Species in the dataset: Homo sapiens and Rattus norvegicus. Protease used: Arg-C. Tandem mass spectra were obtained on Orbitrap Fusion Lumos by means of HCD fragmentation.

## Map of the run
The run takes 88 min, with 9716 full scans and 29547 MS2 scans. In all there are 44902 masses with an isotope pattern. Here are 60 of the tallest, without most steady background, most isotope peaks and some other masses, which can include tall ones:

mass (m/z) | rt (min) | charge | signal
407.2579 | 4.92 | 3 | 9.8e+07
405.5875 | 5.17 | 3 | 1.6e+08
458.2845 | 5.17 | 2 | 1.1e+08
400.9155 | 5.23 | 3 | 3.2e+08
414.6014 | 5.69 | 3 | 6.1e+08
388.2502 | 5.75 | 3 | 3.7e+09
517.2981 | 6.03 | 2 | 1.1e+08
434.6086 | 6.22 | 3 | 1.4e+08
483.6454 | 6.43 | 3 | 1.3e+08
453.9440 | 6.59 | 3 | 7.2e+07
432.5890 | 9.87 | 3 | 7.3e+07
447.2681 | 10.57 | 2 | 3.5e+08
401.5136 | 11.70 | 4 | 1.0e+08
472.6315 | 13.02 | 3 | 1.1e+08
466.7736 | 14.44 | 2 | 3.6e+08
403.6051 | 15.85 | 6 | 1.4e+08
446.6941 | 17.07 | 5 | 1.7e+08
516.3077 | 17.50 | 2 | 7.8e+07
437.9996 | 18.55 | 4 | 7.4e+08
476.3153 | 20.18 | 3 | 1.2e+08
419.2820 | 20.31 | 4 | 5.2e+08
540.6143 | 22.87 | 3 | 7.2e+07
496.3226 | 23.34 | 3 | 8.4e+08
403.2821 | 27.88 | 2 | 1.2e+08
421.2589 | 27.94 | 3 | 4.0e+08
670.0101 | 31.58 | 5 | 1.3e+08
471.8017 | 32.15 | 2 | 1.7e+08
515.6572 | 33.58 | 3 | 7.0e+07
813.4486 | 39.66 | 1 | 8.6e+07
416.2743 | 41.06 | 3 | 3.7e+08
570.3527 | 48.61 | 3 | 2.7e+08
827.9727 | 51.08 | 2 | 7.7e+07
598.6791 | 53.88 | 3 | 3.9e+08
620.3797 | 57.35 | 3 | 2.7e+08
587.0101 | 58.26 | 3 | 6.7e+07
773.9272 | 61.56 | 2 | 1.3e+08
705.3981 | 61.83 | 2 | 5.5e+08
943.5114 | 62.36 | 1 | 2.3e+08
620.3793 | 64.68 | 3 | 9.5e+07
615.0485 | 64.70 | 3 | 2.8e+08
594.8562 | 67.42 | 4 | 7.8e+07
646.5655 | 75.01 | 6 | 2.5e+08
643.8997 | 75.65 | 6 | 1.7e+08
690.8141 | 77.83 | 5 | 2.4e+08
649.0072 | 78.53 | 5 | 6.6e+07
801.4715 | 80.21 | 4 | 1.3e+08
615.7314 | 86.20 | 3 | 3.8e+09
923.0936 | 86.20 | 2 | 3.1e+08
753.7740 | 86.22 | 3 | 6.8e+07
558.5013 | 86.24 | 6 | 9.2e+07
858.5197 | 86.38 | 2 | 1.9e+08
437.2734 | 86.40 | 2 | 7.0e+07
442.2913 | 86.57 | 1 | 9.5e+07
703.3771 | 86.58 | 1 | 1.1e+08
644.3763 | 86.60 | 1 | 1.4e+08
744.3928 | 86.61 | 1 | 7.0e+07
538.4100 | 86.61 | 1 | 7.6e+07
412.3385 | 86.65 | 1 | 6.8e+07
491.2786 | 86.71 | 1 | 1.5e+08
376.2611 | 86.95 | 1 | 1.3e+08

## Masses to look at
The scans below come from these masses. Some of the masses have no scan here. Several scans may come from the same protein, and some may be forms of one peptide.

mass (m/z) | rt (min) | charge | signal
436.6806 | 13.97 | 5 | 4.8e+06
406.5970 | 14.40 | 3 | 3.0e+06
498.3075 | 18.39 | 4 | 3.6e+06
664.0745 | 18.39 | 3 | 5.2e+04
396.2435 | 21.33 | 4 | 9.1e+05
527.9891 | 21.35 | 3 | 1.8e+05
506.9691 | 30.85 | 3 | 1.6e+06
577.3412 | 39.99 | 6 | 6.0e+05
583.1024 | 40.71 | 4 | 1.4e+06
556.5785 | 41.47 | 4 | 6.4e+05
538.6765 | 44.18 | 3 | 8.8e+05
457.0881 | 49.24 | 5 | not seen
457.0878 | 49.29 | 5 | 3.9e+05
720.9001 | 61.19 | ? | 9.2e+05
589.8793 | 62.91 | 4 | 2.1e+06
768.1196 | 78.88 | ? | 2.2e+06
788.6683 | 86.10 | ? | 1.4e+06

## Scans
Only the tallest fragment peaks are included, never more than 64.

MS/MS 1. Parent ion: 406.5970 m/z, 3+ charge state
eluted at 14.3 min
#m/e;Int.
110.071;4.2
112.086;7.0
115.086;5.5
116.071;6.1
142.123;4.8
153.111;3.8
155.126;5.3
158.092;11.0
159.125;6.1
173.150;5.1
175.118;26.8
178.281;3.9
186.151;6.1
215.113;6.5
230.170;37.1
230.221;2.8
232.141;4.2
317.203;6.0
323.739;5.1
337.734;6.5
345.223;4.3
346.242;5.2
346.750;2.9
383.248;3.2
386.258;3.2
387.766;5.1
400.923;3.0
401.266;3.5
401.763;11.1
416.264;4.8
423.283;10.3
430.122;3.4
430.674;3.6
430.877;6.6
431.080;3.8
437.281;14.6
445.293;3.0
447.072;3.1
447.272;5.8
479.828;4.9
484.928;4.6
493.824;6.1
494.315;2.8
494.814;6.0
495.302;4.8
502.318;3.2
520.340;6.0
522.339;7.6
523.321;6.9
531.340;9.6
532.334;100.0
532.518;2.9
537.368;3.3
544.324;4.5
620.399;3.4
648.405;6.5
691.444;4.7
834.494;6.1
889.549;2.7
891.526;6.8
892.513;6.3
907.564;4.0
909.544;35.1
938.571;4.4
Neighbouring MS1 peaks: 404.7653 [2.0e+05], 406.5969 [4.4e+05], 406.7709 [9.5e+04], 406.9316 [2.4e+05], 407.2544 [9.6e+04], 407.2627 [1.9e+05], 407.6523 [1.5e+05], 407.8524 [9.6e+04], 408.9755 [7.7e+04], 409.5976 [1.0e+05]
Fragment assignments:
230.170: cleaved tag
175.118: y1
437.281: b4++
401.763: b3++
158.092: y1-NH3
522.339: b6++
112.086: immonium R-NH3
337.734: b2++
215.113: y2-NH3
493.824: b5++
317.203: b1
416.264: y4
544.324: y5
345.223: y3
232.141: y2
400.923: parent-NH3+++
Ranked matches:
1) (tmt)-SK(tmt)QALGR [0.99]
Source protein: NHP2-like protein 1 (SNU13, P55769, Homo sapiens)

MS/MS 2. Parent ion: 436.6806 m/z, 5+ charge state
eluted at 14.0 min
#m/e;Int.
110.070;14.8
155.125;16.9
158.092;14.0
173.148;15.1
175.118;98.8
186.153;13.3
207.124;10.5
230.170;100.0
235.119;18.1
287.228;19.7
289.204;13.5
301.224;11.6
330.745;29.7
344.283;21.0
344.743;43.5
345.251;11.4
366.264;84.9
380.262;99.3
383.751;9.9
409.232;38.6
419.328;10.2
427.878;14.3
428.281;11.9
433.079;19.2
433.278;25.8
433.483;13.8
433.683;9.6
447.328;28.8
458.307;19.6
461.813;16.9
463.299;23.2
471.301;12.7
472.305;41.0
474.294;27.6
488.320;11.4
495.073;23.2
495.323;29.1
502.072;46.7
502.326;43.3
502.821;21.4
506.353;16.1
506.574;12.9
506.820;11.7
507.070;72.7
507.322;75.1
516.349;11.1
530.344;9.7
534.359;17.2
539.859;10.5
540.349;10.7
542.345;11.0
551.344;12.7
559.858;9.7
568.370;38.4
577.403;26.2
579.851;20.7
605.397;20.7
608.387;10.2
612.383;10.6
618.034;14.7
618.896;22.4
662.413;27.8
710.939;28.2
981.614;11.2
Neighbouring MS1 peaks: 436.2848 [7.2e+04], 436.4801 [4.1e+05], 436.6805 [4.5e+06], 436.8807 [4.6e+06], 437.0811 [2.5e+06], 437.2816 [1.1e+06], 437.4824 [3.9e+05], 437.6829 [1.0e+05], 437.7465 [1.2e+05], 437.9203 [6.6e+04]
Fragment assignments: -
Ranked matches: no peptide assigned

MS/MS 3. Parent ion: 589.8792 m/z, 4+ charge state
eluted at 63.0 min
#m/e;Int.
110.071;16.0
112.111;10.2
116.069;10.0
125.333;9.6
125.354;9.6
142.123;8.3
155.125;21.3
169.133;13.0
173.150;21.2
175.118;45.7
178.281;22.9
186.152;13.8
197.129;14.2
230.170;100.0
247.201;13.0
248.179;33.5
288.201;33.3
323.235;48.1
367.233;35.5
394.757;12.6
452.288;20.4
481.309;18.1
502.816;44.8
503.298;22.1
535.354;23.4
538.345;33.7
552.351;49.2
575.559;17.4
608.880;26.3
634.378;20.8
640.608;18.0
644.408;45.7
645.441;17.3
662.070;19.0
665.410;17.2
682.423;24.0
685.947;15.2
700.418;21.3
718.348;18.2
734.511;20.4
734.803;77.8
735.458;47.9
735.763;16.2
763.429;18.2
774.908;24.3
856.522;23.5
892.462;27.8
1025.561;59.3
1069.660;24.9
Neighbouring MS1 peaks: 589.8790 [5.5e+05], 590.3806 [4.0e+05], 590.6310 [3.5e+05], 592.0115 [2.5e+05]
Fragment assignments:
230.170: cleaved tag
552.351: b6++
323.235: y3++
175.118: y1
644.408: b8++
502.816: b5++
608.880: b7++
856.522: b12++
535.354: y7++
452.288: b4++
Ranked matches:
1) (tmt)-TK(tmt)QSTVLAPVIDLK(tmt)R [0.99]
Source protein: Splicing factor 45 (RBM17, Q96I25, Homo sapiens)

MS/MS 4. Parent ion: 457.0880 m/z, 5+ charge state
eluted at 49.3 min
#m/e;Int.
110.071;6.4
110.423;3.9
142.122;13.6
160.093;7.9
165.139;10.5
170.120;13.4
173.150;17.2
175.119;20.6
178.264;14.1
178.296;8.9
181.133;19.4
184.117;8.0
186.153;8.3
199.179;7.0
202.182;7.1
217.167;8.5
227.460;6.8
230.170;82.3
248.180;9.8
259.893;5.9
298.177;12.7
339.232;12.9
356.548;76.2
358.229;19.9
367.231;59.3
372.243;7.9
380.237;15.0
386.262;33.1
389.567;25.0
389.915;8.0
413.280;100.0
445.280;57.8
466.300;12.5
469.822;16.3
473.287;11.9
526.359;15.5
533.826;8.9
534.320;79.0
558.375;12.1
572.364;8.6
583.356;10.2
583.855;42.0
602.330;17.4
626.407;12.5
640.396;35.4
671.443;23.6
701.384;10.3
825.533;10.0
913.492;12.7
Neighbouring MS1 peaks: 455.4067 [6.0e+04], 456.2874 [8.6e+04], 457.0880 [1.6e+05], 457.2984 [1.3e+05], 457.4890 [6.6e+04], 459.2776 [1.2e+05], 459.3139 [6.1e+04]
Fragment assignments:
413.280: y5-CH4SO++
230.170: cleaved tag
534.320: b5++
356.548: b5+++
367.231: b1
445.280: y5++
583.855: b6++
640.396: b7++
389.567: b6+++
175.119: y1
339.232: a1
298.177: b3++
466.300: b2
572.364: internal K(tmt)DV
184.117: b1++
110.071: immonium H
Ranked matches:
1) (tmt)-HVEK(tmt)DVLIPK(tmt)IM(ox)R [0.99]
Source protein: COX assembly mitochondrial protein homolog (CMC1, Q7Z7K0, Homo sapiens)

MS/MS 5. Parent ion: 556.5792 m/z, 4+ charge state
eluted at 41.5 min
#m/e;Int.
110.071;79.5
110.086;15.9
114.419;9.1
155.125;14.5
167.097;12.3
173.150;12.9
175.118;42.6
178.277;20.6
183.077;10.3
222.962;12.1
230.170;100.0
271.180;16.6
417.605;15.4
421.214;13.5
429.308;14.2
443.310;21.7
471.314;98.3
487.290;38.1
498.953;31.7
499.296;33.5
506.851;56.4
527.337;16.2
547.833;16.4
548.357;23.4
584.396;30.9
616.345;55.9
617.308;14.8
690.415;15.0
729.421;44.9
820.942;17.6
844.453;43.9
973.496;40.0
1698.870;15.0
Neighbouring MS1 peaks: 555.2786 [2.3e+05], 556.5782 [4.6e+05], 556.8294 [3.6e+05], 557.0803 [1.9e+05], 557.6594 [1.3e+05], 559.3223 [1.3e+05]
Fragment assignments:
230.170: cleaved tag
471.314: b2
110.071: immonium H
506.851: b5++
616.345: y5
729.421: y6
844.453: y7
175.118: y1
973.496: y8
487.290: y4
498.953: b9+++
584.396: b3
443.310: a2
271.180: y2-NH3
417.605: b7+++
690.415: b8++
Ranked matches:
1) (ac)-AK(tmt)IAK(tmt)THEDIEAQIR [0.99]
Source protein: Splicing factor 3B subunit 1 (SF3B1, O75533, Homo sapiens)

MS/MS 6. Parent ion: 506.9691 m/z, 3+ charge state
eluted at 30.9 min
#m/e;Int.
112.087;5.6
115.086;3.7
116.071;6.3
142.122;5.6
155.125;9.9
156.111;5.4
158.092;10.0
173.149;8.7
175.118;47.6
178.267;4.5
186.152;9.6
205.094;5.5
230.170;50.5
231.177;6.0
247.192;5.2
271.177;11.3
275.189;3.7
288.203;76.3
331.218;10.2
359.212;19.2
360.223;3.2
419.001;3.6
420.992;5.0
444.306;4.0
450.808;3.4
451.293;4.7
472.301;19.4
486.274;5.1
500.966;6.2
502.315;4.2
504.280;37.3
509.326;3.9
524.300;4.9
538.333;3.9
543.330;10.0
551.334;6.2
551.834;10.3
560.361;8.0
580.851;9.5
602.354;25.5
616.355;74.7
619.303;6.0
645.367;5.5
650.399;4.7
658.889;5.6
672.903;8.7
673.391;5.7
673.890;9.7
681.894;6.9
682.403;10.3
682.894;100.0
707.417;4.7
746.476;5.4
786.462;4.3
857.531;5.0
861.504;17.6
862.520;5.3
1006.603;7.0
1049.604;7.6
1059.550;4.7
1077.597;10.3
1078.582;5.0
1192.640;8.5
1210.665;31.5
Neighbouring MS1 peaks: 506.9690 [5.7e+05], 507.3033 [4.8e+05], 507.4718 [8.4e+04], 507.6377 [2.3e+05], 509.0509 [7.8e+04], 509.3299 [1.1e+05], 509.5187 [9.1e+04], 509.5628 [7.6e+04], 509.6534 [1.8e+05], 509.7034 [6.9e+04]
Fragment assignments:
288.203: y2
616.355: b7++
230.170: cleaved tag
175.118: y1
504.280: y4
472.301: b2
359.212: b1
271.177: y2-NH3
551.834: b6++
331.218: a1
158.092: y1-NH3
543.330: b3
580.851: y8++
672.903: b8++
500.966: parent-H2O+++
619.303: y5
112.087: immonium R-NH3
486.274: y4-H2O
524.300: y7++
444.306: a2
450.808: b4++
Ranked matches:
1) (tmt)-ELAK(tmt)DSELR [0.99]
Source protein: KRR1 small subunit processome component homolog (KRR1, Q13601, Homo sapiens)

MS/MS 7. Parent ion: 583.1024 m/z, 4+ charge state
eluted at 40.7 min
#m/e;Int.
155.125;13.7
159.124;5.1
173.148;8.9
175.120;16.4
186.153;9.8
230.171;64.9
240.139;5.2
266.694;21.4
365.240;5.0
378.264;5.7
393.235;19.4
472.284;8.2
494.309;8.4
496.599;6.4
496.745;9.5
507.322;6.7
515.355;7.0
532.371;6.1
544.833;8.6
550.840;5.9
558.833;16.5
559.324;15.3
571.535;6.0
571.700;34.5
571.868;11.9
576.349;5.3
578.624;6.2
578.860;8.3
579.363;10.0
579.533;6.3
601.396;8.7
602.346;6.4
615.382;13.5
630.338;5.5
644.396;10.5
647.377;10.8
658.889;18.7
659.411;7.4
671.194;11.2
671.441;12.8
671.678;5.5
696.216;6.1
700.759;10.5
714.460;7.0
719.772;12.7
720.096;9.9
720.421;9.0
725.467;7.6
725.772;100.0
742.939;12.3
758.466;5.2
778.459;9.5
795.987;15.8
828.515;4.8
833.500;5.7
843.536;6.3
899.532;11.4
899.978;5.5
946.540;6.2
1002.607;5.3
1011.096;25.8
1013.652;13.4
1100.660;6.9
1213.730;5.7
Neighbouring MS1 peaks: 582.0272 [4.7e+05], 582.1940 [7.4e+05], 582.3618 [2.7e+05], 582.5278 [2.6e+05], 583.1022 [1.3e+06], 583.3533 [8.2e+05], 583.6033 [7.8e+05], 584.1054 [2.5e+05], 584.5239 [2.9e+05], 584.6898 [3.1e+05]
Fragment assignments:
230.171: cleaved tag
266.694: y2++
658.889: b9++
558.833: b7++
175.120: y1
615.382: b8++
1013.652: y7
742.939: b11++
899.532: b14++
644.396: y3-NH3
778.459: b12++
494.309: b6++
472.284: b3
515.355: y2-NH3
1100.660: y8
507.322: y7++
602.346: a5
532.371: y2
550.840: y8++
1213.730: y9
630.338: b5
828.515: y5-NH3
Ranked matches:
1) (tmt)-GQGSAK(tmt)ELSPAALEK(tmt)R [0.99]
Source protein: Surfeit locus protein 6 (SURF6, O75683, Homo sapiens)

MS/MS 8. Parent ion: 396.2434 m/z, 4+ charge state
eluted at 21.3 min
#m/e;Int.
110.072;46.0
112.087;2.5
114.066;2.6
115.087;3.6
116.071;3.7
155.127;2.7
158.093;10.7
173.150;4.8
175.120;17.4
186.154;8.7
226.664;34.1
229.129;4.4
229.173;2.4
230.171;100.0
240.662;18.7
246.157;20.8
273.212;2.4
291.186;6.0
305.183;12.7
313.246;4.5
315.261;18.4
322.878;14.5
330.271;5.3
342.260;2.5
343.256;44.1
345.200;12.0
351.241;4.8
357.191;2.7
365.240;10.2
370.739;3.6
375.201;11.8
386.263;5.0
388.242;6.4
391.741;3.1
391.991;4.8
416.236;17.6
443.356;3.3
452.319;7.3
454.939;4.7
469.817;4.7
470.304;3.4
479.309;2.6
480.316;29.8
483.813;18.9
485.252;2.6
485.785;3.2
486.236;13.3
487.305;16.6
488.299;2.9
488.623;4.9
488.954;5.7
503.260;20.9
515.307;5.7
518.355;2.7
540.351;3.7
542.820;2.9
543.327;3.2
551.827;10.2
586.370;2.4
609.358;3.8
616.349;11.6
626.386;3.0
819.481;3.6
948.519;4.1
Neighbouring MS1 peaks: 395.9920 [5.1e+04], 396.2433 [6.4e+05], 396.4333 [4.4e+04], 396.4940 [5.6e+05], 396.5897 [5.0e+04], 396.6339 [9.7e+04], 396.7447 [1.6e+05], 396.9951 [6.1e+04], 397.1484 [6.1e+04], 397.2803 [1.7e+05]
Fragment assignments:
230.171: cleaved tag
110.072: immonium H
343.256: b1
480.316: b2
503.260: y4
246.157: y2
483.813: b4++
240.662: b2++
315.261: a1
175.120: y1
487.305: y6++
322.878: b4+++
486.236: y4-NH3
305.183: b3++
375.201: y3
616.349: y5
158.093: y1-NH3
551.827: y7++
452.319: a2
391.991: parent-NH3++++
229.129: y2-NH3
609.358: b3
540.351: b5++
543.327: y7-H2O++ isotope
391.741: parent-H2O++++
542.820: y7-H2O++
357.191: y3-H2O
485.252: y4-H2O
112.087: immonium R-NH3
Ranked matches:
1) (tmt)-LHEK(tmt)IQEAR [0.99]
Source protein: Surfeit locus protein 6 (SURF6, O75683, Homo sapiens)

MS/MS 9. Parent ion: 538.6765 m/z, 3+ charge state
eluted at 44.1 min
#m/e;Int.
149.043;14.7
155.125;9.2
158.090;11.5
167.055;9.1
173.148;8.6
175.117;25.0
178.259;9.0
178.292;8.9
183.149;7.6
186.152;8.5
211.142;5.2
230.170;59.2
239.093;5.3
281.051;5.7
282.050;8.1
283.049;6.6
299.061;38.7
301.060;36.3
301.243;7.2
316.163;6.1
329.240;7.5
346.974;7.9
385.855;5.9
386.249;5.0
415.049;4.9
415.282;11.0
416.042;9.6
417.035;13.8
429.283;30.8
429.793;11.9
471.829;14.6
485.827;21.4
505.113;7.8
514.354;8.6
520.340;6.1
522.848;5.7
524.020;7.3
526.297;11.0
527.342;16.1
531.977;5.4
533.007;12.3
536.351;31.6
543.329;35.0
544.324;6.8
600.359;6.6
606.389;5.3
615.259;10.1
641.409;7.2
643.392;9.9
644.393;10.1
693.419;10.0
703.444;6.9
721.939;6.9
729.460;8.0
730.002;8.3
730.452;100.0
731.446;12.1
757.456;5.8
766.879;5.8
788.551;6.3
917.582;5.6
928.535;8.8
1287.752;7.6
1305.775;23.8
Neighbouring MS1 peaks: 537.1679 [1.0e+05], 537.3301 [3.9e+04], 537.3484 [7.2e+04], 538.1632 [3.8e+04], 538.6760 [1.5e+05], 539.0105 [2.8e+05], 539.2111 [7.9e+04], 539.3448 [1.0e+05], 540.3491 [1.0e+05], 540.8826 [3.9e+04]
Fragment assignments:
230.170: cleaved tag
543.329: y5
536.351: b6++
429.283: b4++
175.117: y1
485.827: b5++
527.342: b6-H2O++
533.007: parent-NH3+++
158.090: y1-NH3
526.297: y5-NH3
643.392: y10++
928.535: y9
329.240: b1
301.243: a1
641.409: b8++
316.163: y3-NH3
757.456: y7
Ranked matches:
1) (tmt)-VK(tmt)GNLTPLTGR [0.99]
Source protein: Surfeit locus protein 6 (SURF6, O75683, Homo sapiens)

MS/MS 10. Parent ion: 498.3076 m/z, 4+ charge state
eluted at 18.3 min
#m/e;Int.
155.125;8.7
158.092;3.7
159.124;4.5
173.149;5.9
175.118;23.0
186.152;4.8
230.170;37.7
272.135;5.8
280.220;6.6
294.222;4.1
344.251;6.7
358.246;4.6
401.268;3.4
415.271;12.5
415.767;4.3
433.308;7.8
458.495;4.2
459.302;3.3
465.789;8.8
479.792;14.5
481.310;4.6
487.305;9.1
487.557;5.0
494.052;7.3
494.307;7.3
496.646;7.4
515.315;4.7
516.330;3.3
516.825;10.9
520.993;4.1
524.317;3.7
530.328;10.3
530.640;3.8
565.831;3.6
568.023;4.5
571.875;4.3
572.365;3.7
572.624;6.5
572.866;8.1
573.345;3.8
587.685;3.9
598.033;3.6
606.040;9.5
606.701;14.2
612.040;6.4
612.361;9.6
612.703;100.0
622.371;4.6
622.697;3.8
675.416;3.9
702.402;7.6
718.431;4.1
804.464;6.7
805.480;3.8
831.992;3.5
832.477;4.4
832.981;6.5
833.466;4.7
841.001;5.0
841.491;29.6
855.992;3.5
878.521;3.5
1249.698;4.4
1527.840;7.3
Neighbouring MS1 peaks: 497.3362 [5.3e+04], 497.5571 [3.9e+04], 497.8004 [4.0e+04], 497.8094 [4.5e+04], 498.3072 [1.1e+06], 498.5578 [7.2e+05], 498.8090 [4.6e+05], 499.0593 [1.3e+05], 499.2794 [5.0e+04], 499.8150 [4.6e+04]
Fragment assignments:
230.170: cleaved tag
175.118: y1
479.792: b5++
415.271: b4++
516.825: y7++
530.328: b9+++
606.040: b11+++
702.402: y11++
496.646: b8+++
494.307: parent-NH3++++ isotope
494.052: parent-NH3++++
272.135: y2-NH3
515.315: b6++
481.310: y6++
358.246: b3++
568.023: b10+++
294.222: b1++
158.092: y1-NH3
565.831: b7++
Ranked matches:
1) (tmt)-K(tmt)GANEATK(tmt)TLNR [0.99]
Source protein: NHP2-like protein 1 (SNU13, P55769, Homo sapiens)

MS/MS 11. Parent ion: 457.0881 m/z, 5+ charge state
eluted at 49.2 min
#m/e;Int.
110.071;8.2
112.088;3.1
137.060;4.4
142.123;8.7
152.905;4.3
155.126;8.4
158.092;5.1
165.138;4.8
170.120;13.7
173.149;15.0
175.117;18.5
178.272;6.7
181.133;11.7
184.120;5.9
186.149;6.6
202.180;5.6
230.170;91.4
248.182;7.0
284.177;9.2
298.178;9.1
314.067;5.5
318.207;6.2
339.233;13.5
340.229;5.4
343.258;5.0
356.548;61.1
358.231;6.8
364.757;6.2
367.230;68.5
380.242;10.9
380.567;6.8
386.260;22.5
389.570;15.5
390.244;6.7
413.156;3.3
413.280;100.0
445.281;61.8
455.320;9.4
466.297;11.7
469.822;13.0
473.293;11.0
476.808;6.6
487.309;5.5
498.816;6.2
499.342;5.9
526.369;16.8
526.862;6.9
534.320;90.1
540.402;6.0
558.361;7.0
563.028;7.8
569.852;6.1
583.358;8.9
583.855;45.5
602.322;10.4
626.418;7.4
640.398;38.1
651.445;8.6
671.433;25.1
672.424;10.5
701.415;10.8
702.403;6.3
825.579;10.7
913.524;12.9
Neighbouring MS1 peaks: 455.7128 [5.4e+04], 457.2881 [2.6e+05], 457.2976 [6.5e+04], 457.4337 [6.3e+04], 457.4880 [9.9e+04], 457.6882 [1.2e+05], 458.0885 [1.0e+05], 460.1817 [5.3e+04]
The same precursor as scan 4 and at about the same time. Recurring here: that scan's b3++, b5++, b5+++, b6++, b6+++, b7++, y1 and y5++.
Fragment assignments:
413.280: y5-CH4SO++
230.170: cleaved tag
534.320: b5++
367.230: b1
445.281: y5++
356.548: b5+++
583.855: b6++
640.398: b7++
175.117: y1
526.369: y7-CH4SO++
389.570: b6+++
339.233: a1
466.297: b2
473.293: internal K(tmt)D
455.320: internal PK(tmt)
298.178: b3++
110.071: immonium H
563.028: y10+++
558.361: y7++
476.808: b4++
318.207: b4+++
184.120: b1++
487.309: internal EK(tmt)
158.092: y1-NH3
112.088: immonium R-NH3
Ranked matches:
1) (tmt)-HVEK(tmt)DVLIPK(tmt)IM(ox)R [0.99]
Source protein: COX assembly mitochondrial protein homolog (CMC1, Q7Z7K0, Homo sapiens)

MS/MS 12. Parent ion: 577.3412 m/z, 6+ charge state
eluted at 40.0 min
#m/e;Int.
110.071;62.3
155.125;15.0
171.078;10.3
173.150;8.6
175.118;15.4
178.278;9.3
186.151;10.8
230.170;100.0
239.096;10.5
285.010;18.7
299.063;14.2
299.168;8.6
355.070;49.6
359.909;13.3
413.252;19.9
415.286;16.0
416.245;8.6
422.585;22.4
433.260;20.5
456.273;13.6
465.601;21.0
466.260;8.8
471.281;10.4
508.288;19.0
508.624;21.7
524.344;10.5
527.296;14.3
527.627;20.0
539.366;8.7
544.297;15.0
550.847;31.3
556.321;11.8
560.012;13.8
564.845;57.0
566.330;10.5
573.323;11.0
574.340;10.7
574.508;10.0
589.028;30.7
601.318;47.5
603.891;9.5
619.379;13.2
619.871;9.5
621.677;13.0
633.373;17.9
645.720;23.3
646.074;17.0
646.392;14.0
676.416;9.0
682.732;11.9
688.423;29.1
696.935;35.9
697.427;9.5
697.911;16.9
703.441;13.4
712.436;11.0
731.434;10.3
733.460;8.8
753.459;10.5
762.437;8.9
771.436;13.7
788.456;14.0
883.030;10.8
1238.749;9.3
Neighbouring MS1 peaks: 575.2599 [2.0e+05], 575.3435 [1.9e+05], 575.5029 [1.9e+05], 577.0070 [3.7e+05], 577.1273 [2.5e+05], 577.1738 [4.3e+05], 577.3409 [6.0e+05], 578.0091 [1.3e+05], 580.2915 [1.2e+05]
Fragment assignments:
230.170: cleaved tag
110.071: immonium H
564.845: b7++
601.318: b4
696.935: y8++
589.028: y12+++
688.423: y15+++
645.720: y14+++
422.585: b8+++
508.624: b10+++ isotope
465.601: b9+++
527.627: b11+++ isotope
508.288: b10+++
633.373: b8++
415.286: internal GK(tmt)
175.118: y1
544.297: b3
527.296: b11+++
560.012: y11+++
771.436: b6
703.441: y4-NH3
359.909: y5+++
556.321: b7-NH3++
573.323: a4
883.030: y12++
731.434: y16+++
603.891: y6++
539.366: y5++
416.245: b2
Ranked matches:
1) (tmt)-EGQGLGK(tmt)HEQGLSTALSVEK(tmt)TSK(tmt)R picked at isotope +2 [0.99]
Source protein: Splicing factor 45 (RBM17, Q96I25, Homo sapiens)

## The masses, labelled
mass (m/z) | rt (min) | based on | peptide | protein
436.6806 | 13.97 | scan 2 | unassigned | -
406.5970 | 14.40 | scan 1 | (tmt)-SK(tmt)QALGR | SNU13
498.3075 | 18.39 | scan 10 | (tmt)-K(tmt)GANEATK(tmt)TLNR | SNU13
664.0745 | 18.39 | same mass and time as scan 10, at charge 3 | (tmt)-K(tmt)GANEATK(tmt)TLNR | SNU13
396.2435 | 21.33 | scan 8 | (tmt)-LHEK(tmt)IQEAR | SURF6
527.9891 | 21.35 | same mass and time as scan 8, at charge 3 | (tmt)-LHEK(tmt)IQEAR | SURF6
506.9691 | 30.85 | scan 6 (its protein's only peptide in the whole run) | (tmt)-ELAK(tmt)DSELR | KRR1 (rests on one peptide)
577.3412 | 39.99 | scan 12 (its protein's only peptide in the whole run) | (tmt)-EGQGLGK(tmt)HEQGLSTALSVEK(tmt)TSK(tmt)R picked at isotope +2 | RBM17 (rests on one peptide)
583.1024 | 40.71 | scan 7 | (tmt)-GQGSAK(tmt)ELSPAALEK(tmt)R | SURF6
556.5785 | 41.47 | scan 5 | (ac)-AK(tmt)IAK(tmt)THEDIEAQIR | SF3B1
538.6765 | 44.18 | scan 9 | (tmt)-VK(tmt)GNLTPLTGR | SURF6
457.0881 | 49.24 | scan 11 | (tmt)-HVEK(tmt)DVLIPK(tmt)IM(ox)R | CMC1
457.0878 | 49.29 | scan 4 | (tmt)-HVEK(tmt)DVLIPK(tmt)IM(ox)R | CMC1
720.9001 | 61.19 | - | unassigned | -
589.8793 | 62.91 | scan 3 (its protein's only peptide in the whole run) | (tmt)-TK(tmt)QSTVLAPVIDLK(tmt)R | RBM17 (rests on one peptide)
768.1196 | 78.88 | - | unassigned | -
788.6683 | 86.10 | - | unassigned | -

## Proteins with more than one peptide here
- Scans 1 and 10: 2 peptides of NHP2-like protein 1 (SNU13, P55769, Homo sapiens). These scans cover residues 37-48 and 85-91 of its 128 residues.
- Scans 3 and 12: 2 peptides of Splicing factor 45 (RBM17, Q96I25, Homo sapiens). These scans cover residues 45-59 and 250-273 of its 401 residues.
- Scans 7, 8 and 9: 3 peptides of Surfeit locus protein 6 (SURF6, O75683, Homo sapiens). These scans cover residues 121-145 and 224-234 of its 361 residues.